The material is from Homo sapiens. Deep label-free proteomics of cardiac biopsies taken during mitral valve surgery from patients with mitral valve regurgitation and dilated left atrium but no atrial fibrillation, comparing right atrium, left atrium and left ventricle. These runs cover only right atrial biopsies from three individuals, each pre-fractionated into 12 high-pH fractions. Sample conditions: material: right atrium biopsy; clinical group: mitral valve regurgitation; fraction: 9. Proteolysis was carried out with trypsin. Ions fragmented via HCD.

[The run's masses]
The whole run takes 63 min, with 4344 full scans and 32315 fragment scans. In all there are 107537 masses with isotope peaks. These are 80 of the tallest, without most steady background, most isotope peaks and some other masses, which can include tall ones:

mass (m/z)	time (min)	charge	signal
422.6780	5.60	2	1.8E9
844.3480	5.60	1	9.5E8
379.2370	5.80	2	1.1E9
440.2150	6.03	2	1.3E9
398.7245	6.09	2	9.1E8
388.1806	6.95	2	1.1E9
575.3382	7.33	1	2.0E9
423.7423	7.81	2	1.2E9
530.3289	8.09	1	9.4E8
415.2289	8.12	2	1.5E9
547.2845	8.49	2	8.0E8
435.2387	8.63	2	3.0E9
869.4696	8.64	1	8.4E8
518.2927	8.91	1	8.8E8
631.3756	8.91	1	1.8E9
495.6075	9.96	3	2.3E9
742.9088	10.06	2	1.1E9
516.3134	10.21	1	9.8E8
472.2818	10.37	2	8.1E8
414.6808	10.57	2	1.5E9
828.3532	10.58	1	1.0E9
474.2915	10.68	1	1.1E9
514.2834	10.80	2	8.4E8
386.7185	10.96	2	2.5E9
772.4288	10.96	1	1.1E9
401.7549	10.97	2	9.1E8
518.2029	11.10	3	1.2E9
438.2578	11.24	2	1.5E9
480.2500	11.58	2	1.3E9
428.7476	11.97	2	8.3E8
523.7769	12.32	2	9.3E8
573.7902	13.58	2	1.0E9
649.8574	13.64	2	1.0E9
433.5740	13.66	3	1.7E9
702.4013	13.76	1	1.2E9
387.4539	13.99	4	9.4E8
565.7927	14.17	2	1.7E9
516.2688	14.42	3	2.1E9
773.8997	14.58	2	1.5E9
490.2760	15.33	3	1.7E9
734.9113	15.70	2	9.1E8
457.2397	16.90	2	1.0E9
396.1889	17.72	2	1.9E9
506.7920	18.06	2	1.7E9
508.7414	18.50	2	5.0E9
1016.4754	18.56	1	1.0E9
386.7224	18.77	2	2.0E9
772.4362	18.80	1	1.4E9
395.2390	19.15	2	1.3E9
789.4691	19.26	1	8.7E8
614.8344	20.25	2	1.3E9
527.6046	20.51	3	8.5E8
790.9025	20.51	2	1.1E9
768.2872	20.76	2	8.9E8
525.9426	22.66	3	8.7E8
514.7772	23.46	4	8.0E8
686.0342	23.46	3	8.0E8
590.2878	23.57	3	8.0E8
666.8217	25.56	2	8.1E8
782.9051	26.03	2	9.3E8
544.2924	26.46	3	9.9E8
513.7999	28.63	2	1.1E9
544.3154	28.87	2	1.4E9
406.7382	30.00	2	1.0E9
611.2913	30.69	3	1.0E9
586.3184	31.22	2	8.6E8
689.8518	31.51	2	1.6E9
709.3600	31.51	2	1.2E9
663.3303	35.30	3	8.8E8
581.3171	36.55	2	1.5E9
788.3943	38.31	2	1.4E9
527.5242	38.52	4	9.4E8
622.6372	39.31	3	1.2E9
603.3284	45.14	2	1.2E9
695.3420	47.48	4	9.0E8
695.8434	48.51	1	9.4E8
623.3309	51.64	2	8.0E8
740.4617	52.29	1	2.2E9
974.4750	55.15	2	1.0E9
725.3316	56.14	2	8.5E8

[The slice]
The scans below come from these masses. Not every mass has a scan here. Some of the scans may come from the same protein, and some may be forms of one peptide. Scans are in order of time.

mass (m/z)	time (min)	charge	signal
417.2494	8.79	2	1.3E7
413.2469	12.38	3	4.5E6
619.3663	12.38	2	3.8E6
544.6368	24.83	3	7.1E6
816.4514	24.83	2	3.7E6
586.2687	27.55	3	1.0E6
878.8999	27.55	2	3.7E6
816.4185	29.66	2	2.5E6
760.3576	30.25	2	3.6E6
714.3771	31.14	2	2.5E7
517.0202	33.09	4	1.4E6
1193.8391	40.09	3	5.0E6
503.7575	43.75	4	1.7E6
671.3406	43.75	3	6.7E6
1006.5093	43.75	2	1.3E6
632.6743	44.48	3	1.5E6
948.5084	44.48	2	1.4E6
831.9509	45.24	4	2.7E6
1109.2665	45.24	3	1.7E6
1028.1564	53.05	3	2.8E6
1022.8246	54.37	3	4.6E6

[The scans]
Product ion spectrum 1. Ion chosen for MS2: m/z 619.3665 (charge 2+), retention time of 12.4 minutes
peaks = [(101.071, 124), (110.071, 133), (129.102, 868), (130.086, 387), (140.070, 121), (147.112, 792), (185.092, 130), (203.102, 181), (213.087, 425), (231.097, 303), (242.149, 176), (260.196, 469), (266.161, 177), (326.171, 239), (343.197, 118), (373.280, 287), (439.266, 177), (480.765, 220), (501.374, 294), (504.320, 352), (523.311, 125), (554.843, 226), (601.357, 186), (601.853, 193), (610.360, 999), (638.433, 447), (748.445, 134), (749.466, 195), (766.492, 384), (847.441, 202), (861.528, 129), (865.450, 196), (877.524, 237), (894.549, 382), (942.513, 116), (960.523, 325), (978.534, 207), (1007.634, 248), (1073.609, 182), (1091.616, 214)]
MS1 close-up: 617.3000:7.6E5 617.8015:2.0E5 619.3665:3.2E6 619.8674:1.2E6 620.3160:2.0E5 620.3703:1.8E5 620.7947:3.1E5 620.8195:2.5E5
Peak labels:
147.112	y(1) +K
260.196	y(2) +L
373.280	y(3) +L
501.374	y(4) +K
638.433	y(5) +H
766.492	y(6) +Q
894.549	y(7) +Q
1007.634	y(8) +L
504.320	y(8)^2+
554.843	y(9)^2+ +T
231.097	b(2) +ET
865.450	b(7)
978.534	b(8) +L
1091.616	b(9) +L
129.102	y(1)-H2O
130.086	y(1)-NH3
749.466	y(6)-NH3
877.524	y(7)-NH3
439.266	y(7)-NH3^2+
213.087	b(2)-H2O
326.171	b(3)-H2O
847.441	b(7)-H2O
960.523	b(8)-H2O
480.765	b(8)-H2O^2+
1073.609	b(9)-H2O
203.102	a(2)
610.360	precursor-H2O^2+
242.149	internal LQ
266.161	internal HK
343.197	internal TLQ
101.071	immonium Q
110.071	immonium H
Top hit: ETLQQHKLLK
Confidence: 99%
Source protein: Endoplasmin (HSP90B1, P14625) (or a close relative)

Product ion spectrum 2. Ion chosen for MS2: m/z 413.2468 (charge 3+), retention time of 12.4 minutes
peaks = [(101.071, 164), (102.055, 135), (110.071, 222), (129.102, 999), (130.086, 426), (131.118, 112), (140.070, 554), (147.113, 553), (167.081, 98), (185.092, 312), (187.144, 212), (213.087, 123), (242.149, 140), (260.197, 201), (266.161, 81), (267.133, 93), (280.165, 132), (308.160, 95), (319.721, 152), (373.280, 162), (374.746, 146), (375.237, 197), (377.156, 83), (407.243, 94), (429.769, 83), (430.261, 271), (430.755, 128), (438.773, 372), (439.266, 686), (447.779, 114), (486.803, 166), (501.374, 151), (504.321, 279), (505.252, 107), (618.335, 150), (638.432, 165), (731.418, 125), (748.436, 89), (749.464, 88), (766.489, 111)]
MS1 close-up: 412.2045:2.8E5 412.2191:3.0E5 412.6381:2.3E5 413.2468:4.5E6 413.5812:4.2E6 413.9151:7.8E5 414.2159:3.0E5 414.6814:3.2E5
The same neutral mass as scan 1, in a different charge state and at about the same time. The peaks in common include that scan's y(1), y(2), y(3), y(4), y(5), y(6) and y(8)^2+.
Peak labels:
147.113	y(1) +K
260.197	y(2) +L
373.280	y(3) +L
187.144	y(3)^2+
501.374	y(4) +K
638.432	y(5) +H
319.721	y(5)^2+
766.489	y(6) +Q
447.779	y(7)^2+ +Q
504.321	y(8)^2+ +L
129.102	y(1)-H2O
130.086	y(1)-NH3
749.464	y(6)-NH3
375.237	y(6)-NH3^2+
439.266	y(7)-NH3^2+
213.087	b(2)-H2O
102.055	a(1)
407.243	precursor-H2O^3+
242.149	internal LQ
266.161	internal HK
101.071	immonium Q
110.071	immonium H
Top hit: ETLQQHKLLK
Confidence: 99%
Source protein: Endoplasmin (HSP90B1, P14625) (or a close relative)

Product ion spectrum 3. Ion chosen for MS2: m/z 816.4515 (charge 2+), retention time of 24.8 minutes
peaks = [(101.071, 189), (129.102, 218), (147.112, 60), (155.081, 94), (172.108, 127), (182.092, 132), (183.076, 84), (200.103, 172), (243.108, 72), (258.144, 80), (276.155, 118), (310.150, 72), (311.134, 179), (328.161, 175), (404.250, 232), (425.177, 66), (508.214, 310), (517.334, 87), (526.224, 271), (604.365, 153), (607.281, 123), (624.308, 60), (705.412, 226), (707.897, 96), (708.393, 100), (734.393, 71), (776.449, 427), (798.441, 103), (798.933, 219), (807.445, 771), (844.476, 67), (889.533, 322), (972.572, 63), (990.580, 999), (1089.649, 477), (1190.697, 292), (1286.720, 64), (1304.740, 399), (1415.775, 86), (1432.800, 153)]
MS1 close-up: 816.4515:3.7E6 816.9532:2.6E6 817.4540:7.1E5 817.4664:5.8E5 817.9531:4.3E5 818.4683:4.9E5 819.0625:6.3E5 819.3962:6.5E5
Peak labels:
147.112	y(1) +K
276.155	y(2) +E
404.250	y(3) +K
517.334	y(4) +I
604.365	y(5) +S
705.412	y(6) +T
776.449	y(7) +A
889.533	y(8) +L
990.580	y(9) +T
1089.649	y(10) +V
1190.697	y(11) +T
1304.740	y(12) +N
1432.800	y(13) +Q
200.103	b(2) +QA
328.161	b(3) +Q
129.102	y(1)-H2O
258.144	y(2)-H2O
972.572	y(9)-H2O
1286.720	y(12)-H2O
1415.775	y(13)-NH3
707.897	y(13)-H2O^2+
708.393	y(13)-NH3^2+
182.092	b(2)-H2O
183.076	b(2)-NH3
310.150	b(3)-H2O
311.134	b(3)-NH3
425.177	b(4)-NH3
526.224	b(5)-NH3
624.308	b(6)-H2O
734.393	b(14)-H2O^2+
101.071	a(1)
172.108	a(2)
807.445	precursor-H2O^2+
243.108	internal QN
Top hit: QAQNTVTLATSIKEK
Confidence: 99%
Source protein: Citramalyl-CoA lyase, mitochondrial (CLYBL, Q8N0X4)

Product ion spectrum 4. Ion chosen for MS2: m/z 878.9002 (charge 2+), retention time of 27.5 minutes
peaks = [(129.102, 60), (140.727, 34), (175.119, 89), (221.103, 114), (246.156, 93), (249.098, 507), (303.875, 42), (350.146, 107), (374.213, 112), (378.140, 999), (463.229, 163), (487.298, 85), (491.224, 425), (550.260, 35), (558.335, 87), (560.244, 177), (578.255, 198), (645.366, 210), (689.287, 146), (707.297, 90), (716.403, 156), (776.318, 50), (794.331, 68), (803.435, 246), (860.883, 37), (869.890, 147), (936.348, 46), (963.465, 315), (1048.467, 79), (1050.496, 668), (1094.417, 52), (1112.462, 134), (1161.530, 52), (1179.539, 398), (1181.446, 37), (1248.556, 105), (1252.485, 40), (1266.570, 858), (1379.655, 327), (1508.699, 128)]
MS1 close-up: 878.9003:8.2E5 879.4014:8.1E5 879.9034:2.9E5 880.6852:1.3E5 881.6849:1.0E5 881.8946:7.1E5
Peak labels:
175.119	y(1) +R
246.156	y(2) +A
374.213	y(3) +Q
487.298	y(4) +L
558.335	y(5) +A
645.366	y(6) +S
716.403	y(7) +A
803.435	y(8) +S
963.465	y(9) +C[Carbamidomethyl]
1050.496	y(10) +S
1179.539	y(11) +E
1266.570	y(12) +S
1379.655	y(13) +L
1508.699	y(14) +E
249.098	b(2) +[Gln->pyro-Glu]-QH
378.140	b(3) +E
491.224	b(4) +L
578.255	b(5) +S
707.297	b(6) +E
794.331	b(7) +S
1161.530	y(11)-H2O
1248.556	y(12)-H2O
560.244	b(5)-H2O
689.287	b(6)-H2O
776.318	b(7)-H2O
936.348	b(8)-H2O
1094.417	b(10)-H2O
1181.446	b(11)-H2O
1252.485	b(12)-H2O
221.103	a(2)
350.146	a(3)
463.229	a(4)
550.260	a(5)
869.890	precursor-H2O^2+
Top hit: [Gln->pyro-Glu]-QHELSESC[Carbamidomethyl]SASALQAR
Confidence: 99%
Source protein: Vacuolar protein sorting-associated protein 37A (VPS37A, Q8NEZ2)

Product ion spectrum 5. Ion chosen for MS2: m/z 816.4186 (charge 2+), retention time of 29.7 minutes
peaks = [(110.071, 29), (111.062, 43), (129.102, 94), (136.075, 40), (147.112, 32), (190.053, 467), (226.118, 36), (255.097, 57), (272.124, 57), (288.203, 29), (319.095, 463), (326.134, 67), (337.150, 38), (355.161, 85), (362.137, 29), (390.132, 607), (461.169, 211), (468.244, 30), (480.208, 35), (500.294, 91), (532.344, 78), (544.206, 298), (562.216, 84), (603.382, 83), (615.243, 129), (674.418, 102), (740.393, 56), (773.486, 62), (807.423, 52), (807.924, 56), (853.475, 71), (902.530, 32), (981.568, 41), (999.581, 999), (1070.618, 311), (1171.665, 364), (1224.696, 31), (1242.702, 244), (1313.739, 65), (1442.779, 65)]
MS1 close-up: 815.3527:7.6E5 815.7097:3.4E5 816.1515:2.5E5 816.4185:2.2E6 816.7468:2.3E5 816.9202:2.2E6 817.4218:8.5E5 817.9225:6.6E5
Peak labels:
147.112	y(1) +K
532.344	y(5)
603.382	y(6) +A
674.418	y(7) +A
773.486	y(8) +V
902.530	y(9) +E
999.581	y(10) +P
500.294	y(10)^2+
1070.618	y(11) +A
1171.665	y(12) +T
1242.702	y(13) +A
1313.739	y(14) +A
1442.779	y(15) +E
190.053	b(1) +[Acetyl]-M[Oxidation]
319.095	b(2) +E
390.132	b(3) +A
461.169	b(4) +A
562.216	b(5) +T
129.102	y(1)-H2O
981.568	y(10)-H2O
1224.696	y(13)-H2O
255.097	b(2)-CH4SO
326.134	b(3)-CH4SO
544.206	b(5)-H2O
615.243	b(6)-H2O
362.137	a(3)
272.124	internal EAA
468.244	internal PEVAA
Top hit: [Acetyl]-M[Oxidation]EAATAPEVAAGSKLK
Confidence: 99%
Source protein: Myosin-binding protein H-like (MYBPHL, A2RUH7)

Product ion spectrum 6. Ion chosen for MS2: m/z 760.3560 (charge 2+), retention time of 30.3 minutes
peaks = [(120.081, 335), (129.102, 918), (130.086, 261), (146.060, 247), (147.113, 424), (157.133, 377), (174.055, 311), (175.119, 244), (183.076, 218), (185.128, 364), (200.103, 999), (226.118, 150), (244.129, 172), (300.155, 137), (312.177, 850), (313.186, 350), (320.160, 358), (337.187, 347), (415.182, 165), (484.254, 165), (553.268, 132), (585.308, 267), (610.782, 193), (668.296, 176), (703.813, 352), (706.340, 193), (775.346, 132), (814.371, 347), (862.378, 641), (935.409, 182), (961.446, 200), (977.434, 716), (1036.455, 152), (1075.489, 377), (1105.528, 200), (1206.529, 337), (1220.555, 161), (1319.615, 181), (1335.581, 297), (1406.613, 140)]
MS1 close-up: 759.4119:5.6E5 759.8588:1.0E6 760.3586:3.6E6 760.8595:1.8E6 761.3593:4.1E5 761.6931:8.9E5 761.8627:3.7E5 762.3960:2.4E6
Peak labels:
147.113	y(1) +K
337.187	y(2) +W[Trp->Kynurenin]
484.254	y(3) +F
585.308	y(4) +T
814.371	y(6) +ND
977.434	y(7) +Y
1105.528	y(8) +K
553.268	y(8)^2+
1220.555	y(9) +D
610.782	y(9)^2+
1335.581	y(10) +D
668.296	y(10)^2+
1406.613	y(11) +A
703.813	y(11)^2+
185.128	b(2) +IA
300.155	b(3) +D
415.182	b(4) +D
706.340	b(6) +KY
935.409	b(8) +ND
1036.455	b(9) +T
129.102	y(1)-H2O
130.086	y(1)-NH3
320.160	y(2)-NH3
157.133	a(2)
244.129	internal DK
120.081	immonium F
Top hit: IADDKYNDTFW[Trp->Kynurenin]K
Confidence: 90%
Source protein: Endoplasmin (HSP90B1, P14625)

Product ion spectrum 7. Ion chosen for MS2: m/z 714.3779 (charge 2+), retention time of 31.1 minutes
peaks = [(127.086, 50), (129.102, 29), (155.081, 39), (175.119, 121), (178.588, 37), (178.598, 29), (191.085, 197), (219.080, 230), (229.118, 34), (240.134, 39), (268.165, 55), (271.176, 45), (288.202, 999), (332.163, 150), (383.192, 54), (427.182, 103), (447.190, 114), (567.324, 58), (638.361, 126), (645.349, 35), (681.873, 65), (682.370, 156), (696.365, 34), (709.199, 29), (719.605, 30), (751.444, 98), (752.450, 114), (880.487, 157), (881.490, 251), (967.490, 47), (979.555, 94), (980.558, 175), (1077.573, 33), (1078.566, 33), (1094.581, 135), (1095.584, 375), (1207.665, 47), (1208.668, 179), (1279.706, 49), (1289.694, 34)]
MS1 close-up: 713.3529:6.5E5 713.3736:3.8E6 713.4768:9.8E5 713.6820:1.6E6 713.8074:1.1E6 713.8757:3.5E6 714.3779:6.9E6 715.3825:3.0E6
Peak labels: none made
Top hit: none found

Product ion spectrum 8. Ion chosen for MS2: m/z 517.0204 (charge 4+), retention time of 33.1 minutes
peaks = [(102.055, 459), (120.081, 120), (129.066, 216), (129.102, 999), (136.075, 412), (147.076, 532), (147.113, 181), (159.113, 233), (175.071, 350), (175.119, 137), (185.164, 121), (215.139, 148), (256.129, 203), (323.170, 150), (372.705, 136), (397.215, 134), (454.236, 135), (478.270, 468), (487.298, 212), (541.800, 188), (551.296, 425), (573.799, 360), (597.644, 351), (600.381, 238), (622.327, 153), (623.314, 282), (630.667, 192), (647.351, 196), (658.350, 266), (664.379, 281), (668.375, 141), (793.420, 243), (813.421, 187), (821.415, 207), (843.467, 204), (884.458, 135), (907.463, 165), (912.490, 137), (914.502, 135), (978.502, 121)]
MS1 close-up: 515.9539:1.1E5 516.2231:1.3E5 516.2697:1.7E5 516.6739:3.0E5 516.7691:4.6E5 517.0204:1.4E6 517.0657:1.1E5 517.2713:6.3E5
Peak labels:
147.113	y(1) +K
551.296	y(4) +TM[Oxidation]R
664.379	y(5) +L
793.420	y(6) +E
397.215	y(6)^2+
907.463	y(7) +N
454.236	y(7)^2+
978.502	y(8) +A
573.799	y(10)^2+ +PA
622.327	y(11)^2+ +P
597.644	y(15)^3+
630.667	y(16)^3+ +V
175.071	b(2) +SS
658.350	b(6)
821.415	b(7) +Y
129.102	y(1)-H2O
487.298	y(4)-CH4SO
600.381	y(5)-CH4SO
647.351	y(5)-NH3
843.467	y(7)-CH4SO
914.502	y(8)-CH4SO
541.800	y(10)-CH4SO^2+
256.129	b(3)-H2O
147.076	a(2)
215.139	internal LT
102.055	immonium E
136.075	immonium Y
Top hit: SSVLDRYPPAANELTM[Oxidation]RK selected as M+1
Confidence: 99%
Source protein: Filamin-A-interacting protein 1 (FILIP1, Q7Z7B0)

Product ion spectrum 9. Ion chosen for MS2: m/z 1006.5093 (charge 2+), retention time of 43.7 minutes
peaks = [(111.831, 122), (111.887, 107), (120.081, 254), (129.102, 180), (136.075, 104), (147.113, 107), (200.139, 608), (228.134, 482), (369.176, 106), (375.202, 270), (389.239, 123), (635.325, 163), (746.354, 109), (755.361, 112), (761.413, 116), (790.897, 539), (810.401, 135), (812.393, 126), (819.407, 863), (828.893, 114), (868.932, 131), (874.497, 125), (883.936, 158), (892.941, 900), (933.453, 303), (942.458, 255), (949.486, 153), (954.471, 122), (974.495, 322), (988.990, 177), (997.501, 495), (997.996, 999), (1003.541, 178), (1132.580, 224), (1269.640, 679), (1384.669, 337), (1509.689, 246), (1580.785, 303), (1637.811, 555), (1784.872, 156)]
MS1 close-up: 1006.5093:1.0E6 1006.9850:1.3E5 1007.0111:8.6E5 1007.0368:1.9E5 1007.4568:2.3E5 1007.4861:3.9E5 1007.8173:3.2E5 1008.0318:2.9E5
Peak labels:
147.113	y(1) +K
389.239	y(3) +LE
761.413	y(6) +TRD
874.497	y(7) +L
1003.541	y(8) +E
1132.580	y(9) +E
1269.640	y(10) +H
635.325	y(10)^2+
1384.669	y(11) +D
1580.785	y(13) +PV
790.897	y(13)^2+
1637.811	y(14) +G
819.407	y(14)^2+
1784.872	y(15) +F
892.941	y(15)^2+
949.486	y(16)^2+ +L
228.134	b(2) +NL
375.202	b(3) +F
812.393	b(14)^2+
868.932	b(15)^2+ +L
933.453	b(16)^2+ +E
129.102	y(1)-H2O
810.401	y(14)-H2O^2+
883.936	y(15)-H2O^2+
200.139	a(2)
997.501	precursor-H2O^2+
997.996	precursor-NH3^2+
369.176	internal GPVD
120.081	immonium F
Top hit: NLFGPVDHEELTRDLEK
Confidence: 99%
Source protein: Cyclin-dependent kinase inhibitor 1B (CDKN1B, P46527)

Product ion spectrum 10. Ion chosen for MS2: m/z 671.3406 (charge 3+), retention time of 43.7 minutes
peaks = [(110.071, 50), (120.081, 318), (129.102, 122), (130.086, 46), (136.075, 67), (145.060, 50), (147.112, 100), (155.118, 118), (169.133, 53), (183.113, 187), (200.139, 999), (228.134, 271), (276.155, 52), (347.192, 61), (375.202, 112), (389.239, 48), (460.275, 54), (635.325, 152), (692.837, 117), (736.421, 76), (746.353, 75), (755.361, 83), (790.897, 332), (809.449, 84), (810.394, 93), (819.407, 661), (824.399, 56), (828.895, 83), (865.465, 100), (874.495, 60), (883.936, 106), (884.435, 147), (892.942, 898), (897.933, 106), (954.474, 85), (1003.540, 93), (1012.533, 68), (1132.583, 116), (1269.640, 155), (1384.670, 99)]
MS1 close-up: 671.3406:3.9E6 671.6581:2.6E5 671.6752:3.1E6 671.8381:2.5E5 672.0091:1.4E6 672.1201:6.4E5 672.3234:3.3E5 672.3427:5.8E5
The same neutral mass as scan 9, at another charge and at about the same time. Shared peaks include that scan's y(8), y(9), y(10), y(10)^2+, y(11), y(13)^2+, y(14)^2+ and y(15)^2+.
Peak labels:
147.112	y(1) +K
276.155	y(2) +E
389.239	y(3) +L
874.495	y(7)
1003.540	y(8) +E
1132.583	y(9) +E
1269.640	y(10) +H
635.325	y(10)^2+
1384.670	y(11) +D
692.837	y(11)^2+
790.897	y(13)^2+ +PV
819.407	y(14)^2+ +G
892.942	y(15)^2+ +F
228.134	b(2) +NL
375.202	b(3) +F
129.102	y(1)-H2O
130.086	y(1)-NH3
883.936	y(15)-H2O^2+
884.435	y(15)-NH3^2+
200.139	a(2)
110.071	immonium H
120.081	immonium F
Top hit: NLFGPVDHEELTRDLEK
Confidence: 99%
Source protein: Cyclin-dependent kinase inhibitor 1B (CDKN1B, P46527)

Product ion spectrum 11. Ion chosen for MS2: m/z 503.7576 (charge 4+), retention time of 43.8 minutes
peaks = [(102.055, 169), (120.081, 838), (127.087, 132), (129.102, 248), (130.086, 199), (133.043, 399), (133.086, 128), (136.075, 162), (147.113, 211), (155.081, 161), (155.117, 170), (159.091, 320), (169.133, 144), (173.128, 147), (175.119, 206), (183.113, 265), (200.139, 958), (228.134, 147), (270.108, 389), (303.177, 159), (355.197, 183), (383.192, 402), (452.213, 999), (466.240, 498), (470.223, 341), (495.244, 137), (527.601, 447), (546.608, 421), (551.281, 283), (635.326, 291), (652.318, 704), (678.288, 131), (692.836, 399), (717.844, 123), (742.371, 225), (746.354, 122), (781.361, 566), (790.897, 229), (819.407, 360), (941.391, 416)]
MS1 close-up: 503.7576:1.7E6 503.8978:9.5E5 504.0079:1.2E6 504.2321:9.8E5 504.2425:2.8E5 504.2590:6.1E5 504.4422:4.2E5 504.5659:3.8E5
Same neutral mass as scan 10, at another charge and at about the same time. The peaks in common include scan 10's b(2), y(1), y(10)^2+, y(11)^2+, y(13)^2+ and y(14)^2+.
Peak labels:
147.113	y(1) +K
635.326	y(10)^2+
692.836	y(11)^2+ +D
742.371	y(12)^2+ +V
790.897	y(13)^2+ +P
527.601	y(13)^3+
819.407	y(14)^2+ +G
546.608	y(14)^3+
228.134	b(2) +NL
129.102	y(1)-H2O
130.086	y(1)-NH3
200.139	a(2)
102.055	immonium E
120.081	immonium F
Top hit: NLFGPVDHEELTRDLEK
Confidence: 90%
Source protein: Cyclin-dependent kinase inhibitor 1B (CDKN1B, P46527)

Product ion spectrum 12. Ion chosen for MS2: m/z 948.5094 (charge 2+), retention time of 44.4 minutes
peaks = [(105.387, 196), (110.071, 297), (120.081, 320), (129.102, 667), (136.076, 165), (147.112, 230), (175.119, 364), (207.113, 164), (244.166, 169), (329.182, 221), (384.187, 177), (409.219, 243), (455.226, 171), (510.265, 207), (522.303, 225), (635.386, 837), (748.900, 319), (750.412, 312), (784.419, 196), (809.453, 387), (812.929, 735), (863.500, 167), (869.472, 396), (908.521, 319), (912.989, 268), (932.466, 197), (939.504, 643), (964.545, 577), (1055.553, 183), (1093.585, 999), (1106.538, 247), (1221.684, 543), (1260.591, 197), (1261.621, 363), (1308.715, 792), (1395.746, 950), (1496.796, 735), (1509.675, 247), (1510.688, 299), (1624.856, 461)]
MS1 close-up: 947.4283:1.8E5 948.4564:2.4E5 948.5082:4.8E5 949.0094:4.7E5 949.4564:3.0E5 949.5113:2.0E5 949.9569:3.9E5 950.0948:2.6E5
Peak labels:
175.119	y(1) +R
409.219	y(3) +YA
522.303	y(4) +L
635.386	y(5) +I
750.412	y(6) +D
863.500	y(7) +L
964.545	y(8) +T
1093.585	y(9) +E
1221.684	y(10) +K
1308.715	y(11) +S
1395.746	y(12) +S
1496.796	y(13) +T
748.900	y(13)^2+
784.419	y(14)^2+ +A
1624.856	y(15) +G
812.929	y(15)^2+
869.472	y(16)^2+ +I
912.989	y(17)^2+ +S
329.182	b(4)
932.466	b(10)
1261.621	b(13) +TLD
244.166	a(3)
939.504	precursor-H2O^2+
136.076	immonium Y
Top hit: ASIGATSSKETLDILYAR
Confidence: 99%
Source protein: Citramalyl-CoA lyase, mitochondrial (CLYBL, Q8N0X4)

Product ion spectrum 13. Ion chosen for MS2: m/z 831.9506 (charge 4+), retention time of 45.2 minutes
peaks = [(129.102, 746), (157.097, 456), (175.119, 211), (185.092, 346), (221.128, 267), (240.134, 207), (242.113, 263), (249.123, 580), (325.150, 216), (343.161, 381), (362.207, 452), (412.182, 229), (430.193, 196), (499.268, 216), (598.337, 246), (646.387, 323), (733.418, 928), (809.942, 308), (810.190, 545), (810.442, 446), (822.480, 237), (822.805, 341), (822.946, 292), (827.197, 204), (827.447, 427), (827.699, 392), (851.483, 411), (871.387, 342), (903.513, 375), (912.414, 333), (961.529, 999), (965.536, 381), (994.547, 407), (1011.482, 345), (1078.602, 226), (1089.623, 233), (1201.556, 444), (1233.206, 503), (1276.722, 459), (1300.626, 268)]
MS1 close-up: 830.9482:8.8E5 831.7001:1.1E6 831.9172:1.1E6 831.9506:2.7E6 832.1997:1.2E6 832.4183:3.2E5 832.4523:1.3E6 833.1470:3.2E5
Peak labels:
175.119	y(1) +R
646.387	y(6)
733.418	y(7) +S
961.529	y(9) +EV
1089.623	y(10) +K
1078.602	y(20)^2+
1233.206	y(23)^2+ +PVI
822.480	y(23)^3+
1276.722	y(24)^2+ +S
851.483	y(24)^3+
903.513	y(26)^3+ +GV
965.536	y(28)^3+ +GE
994.547	y(29)^3+ +S
809.942	y(32)^4+ +PGT
185.092	b(2) +SP
242.113	b(3) +G
343.161	b(4) +T
430.193	b(5) +S
325.150	b(4)-H2O
412.182	b(5)-H2O
157.097	a(2)
827.197	precursor-H2O^4+
827.447	precursor-NH3^4+
810.190	y(32)^4+ isotope
810.442	y(32)^4+ 2nd isotope
827.699	precursor-NH3^4+ isotope
Top hit: SPGTSGEGVSPVITVRPVNVTAEKEVSTGTVLR selected as M+1
Confidence: 90%
Source protein: Filamin-A-interacting protein 1 (FILIP1, Q7Z7B0)

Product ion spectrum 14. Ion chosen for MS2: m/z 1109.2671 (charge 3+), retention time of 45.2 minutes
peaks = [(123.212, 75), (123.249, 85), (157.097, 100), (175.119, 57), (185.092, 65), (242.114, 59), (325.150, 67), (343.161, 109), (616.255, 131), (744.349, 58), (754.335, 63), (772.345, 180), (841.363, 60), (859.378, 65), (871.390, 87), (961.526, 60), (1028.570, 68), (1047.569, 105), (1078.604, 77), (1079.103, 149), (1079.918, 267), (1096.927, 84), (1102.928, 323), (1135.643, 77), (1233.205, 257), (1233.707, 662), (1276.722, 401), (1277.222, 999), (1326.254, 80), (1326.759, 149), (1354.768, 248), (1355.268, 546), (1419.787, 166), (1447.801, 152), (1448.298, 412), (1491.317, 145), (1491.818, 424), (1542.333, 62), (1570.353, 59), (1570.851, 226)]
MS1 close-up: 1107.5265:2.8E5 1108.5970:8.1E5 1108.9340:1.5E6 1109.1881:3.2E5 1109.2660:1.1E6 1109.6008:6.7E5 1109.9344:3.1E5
Peak labels:
175.119	y(1) +R
961.526	y(9)
1078.604	y(20)^2+
1233.205	y(23)^2+ +PVI
1276.722	y(24)^2+ +S
1326.254	y(25)^2+ +V
1354.768	y(26)^2+ +G
1447.801	y(28)^2+ +GE
1491.317	y(29)^2+ +S
1570.353	y(31)^2+ +GT
185.092	b(2) +SP
242.114	b(3) +G
343.161	b(4) +T
616.255	b(7) +SGE
772.345	b(9) +GV
859.378	b(10) +S
325.150	b(4)-H2O
754.335	b(9)-H2O
841.363	b(10)-H2O
157.097	a(2)
744.349	a(9)
1102.928	precursor-NH3^3+
1079.103	y(20)^2+ isotope
1233.707	y(23)^2+ isotope
1277.222	y(24)^2+ isotope
1326.759	y(25)^2+ isotope
1355.268	y(26)^2+ isotope
1448.298	y(28)^2+ isotope
1491.818	y(29)^2+ isotope
1570.851	y(31)^2+ isotope
Top hit: SPGTSGEGVSPVITVRPVNVTAEKEVSTGTVLR selected as M+2
Confidence: 80%
Next best: SPGTSGEGVSPVITVRPVN[Deamidated]VTAEKEVSTGTVLR selected as M+1 (prob. 5%)
Source protein: Filamin-A-interacting protein 1 (FILIP1, Q7Z7B0)

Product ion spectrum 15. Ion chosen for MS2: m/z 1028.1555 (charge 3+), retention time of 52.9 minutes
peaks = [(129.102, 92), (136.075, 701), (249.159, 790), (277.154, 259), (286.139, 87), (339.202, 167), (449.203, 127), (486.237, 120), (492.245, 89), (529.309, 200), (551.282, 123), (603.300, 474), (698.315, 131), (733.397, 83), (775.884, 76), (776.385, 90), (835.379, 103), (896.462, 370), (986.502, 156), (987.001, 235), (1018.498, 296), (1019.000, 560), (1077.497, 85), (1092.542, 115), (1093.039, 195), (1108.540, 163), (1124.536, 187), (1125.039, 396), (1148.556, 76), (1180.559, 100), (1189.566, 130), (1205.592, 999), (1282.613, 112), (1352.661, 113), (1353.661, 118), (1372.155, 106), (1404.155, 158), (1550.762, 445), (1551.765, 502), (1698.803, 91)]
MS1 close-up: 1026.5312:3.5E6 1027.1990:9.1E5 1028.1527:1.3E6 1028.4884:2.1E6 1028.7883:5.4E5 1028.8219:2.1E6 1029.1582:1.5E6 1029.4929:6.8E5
Peak labels:
529.309	y(4)
733.397	y(6) +GF
896.462	y(7) +Y
1108.540	y(9) +PD
1205.592	y(10) +P
603.300	y(10)^2+
1352.661	y(11) +F
1550.762	y(13) +PT
775.884	y(13)^2+
1018.498	y(17)^2+
1124.536	y(19)^2+ +PD
277.154	b(2) +YL
449.203	b(4) +GD
835.379	b(8)
129.102	y(1)-H2O
986.502	y(17)-CH4SO^2+
1092.542	y(19)-CH4SO^2+
249.159	a(2)
286.139	internal LGD
339.202	internal PLQ
486.237	internal PLQM[Oxidation]
551.282	internal PDPLQ
698.315	internal PDPLQM[Oxidation]
136.075	immonium Y
776.385	y(13)^2+ isotope
987.001	y(17)-CH4SO^2+ isotope
1019.000	y(17)^2+ isotope
1093.039	y(19)-CH4SO^2+ isotope
1125.039	y(19)^2+ isotope
1353.661	y(11) isotope
1551.765	y(13) isotope
Top hit: YLGDASVEPDPLQM[Oxidation]PTFPPDYGFPERK
Confidence: 90%
Source protein: NADH dehydrogenase [ubiquinone] 1 beta subcomplex subunit 7 (NDUFB7, P17568)

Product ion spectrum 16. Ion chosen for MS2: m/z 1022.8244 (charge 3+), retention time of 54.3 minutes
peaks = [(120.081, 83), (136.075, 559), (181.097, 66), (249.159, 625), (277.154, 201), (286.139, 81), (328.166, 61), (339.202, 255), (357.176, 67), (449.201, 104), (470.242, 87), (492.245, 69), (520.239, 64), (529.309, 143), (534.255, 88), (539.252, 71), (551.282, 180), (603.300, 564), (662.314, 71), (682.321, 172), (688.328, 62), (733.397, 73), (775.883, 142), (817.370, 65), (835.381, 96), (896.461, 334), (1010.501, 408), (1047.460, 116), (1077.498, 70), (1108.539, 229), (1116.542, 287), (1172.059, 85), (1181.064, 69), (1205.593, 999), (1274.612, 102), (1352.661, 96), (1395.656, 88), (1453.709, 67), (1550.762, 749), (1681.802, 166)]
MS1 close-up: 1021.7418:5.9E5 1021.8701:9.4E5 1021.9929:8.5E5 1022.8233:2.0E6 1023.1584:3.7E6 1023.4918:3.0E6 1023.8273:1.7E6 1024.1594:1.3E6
Compared with scan 15, this peptide measures about 15.99 Da lighter. The peaks in common include that scan's y(6), y(7), y(9), y(10), y(10)^2+, y(11), y(13) and y(13)^2+. Shifted by that mass, divided by the ion's charge: that scan's y(17)^2+ to 1010.501, y(19)^2+ to 1116.542.
Peak labels:
529.309	y(4)
733.397	y(6) +GF
896.461	y(7) +Y
1108.539	y(9) +PD
1205.593	y(10) +P
603.300	y(10)^2+
1352.661	y(11) +F
1453.709	y(12) +T
1550.762	y(13) +P
775.883	y(13)^2+
1681.802	y(14) +M
1010.501	y(17)^2+ +PLQ
1116.542	y(19)^2+ +PD
1181.064	y(20)^2+ +E
1395.656	y(25)^2+
277.154	b(2) +YL
449.201	b(4) +GD
520.239	b(5) +A
835.381	b(8) +SVE
1047.460	b(10) +PD
1172.059	y(20)-H2O^2+
688.328	b(7)-H2O
817.370	b(8)-H2O
249.159	a(2)
492.245	a(5)
286.139	internal LGD
339.202	internal PLQ
357.176	internal LGDA
470.242	internal PLQM
551.282	internal PDPLQ
682.321	internal PDPLQM
120.081	immonium F
136.075	immonium Y
Top hit: YLGDASVEPDPLQMPTFPPDYGFPERK
Confidence: 99%
Source protein: NADH dehydrogenase [ubiquinone] 1 beta subcomplex subunit 7 (NDUFB7, P17568)

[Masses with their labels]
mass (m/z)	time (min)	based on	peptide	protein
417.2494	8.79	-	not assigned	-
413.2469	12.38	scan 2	ETLQQHKLLK	HSP90B1 (or a close relative)
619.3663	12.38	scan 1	ETLQQHKLLK	HSP90B1 (or a close relative)
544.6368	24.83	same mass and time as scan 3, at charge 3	QAQNTVTLATSIKEK	CLYBL
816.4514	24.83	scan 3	QAQNTVTLATSIKEK	CLYBL
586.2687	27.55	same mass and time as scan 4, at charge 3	[Gln->pyro-Glu]-QHELSESC[Carbamidomethyl]SASALQAR	VPS37A
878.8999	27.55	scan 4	[Gln->pyro-Glu]-QHELSESC[Carbamidomethyl]SASALQAR	VPS37A
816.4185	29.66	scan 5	[Acetyl]-M[Oxidation]EAATAPEVAAGSKLK	MYBPHL
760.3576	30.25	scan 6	IADDKYNDTFW[Trp->Kynurenin]K	HSP90B1
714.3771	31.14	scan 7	not assigned	-
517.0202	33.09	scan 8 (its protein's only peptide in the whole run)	SSVLDRYPPAANELTM[Oxidation]RK selected as M+1	FILIP1 (rests on one peptide)
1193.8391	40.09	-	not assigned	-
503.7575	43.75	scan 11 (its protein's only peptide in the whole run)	NLFGPVDHEELTRDLEK	CDKN1B (rests on one peptide)
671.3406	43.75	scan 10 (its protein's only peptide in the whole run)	NLFGPVDHEELTRDLEK	CDKN1B (rests on one peptide)
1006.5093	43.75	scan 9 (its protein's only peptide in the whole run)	NLFGPVDHEELTRDLEK	CDKN1B (rests on one peptide)
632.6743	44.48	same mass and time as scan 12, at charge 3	ASIGATSSKETLDILYAR	CLYBL
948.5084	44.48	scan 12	ASIGATSSKETLDILYAR	CLYBL
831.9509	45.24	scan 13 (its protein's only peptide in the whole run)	SPGTSGEGVSPVITVRPVNVTAEKEVSTGTVLR selected as M+1	FILIP1 (rests on one peptide)
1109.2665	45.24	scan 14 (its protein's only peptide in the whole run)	SPGTSGEGVSPVITVRPVNVTAEKEVSTGTVLR selected as M+2 (uncertain)	FILIP1 (rests on one peptide)
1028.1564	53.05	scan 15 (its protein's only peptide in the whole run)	YLGDASVEPDPLQM[Oxidation]PTFPPDYGFPERK	NDUFB7 (rests on one peptide)
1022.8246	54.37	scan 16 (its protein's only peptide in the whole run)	YLGDASVEPDPLQMPTFPPDYGFPERK	NDUFB7 (rests on one peptide)

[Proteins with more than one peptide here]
- Scans 1, 2 and 6: 2 peptides of Endoplasmin (HSP90B1, P14625). These scans cover residues 449-458 and 475-486 of its 803 residues. 1 of the peptides could also come from a close relative.
- Scans 3 and 12: 2 peptides of Citramalyl-CoA lyase, mitochondrial (CLYBL, Q8N0X4). These scans cover residues 209-226 and 326-340 of its 340 residues.
- Scans 8, 13 and 14: 2 peptides of Filamin-A-interacting protein 1 (FILIP1, Q7Z7B0). These scans cover residues 850-867 and 1078-1110 of its 1213 residues.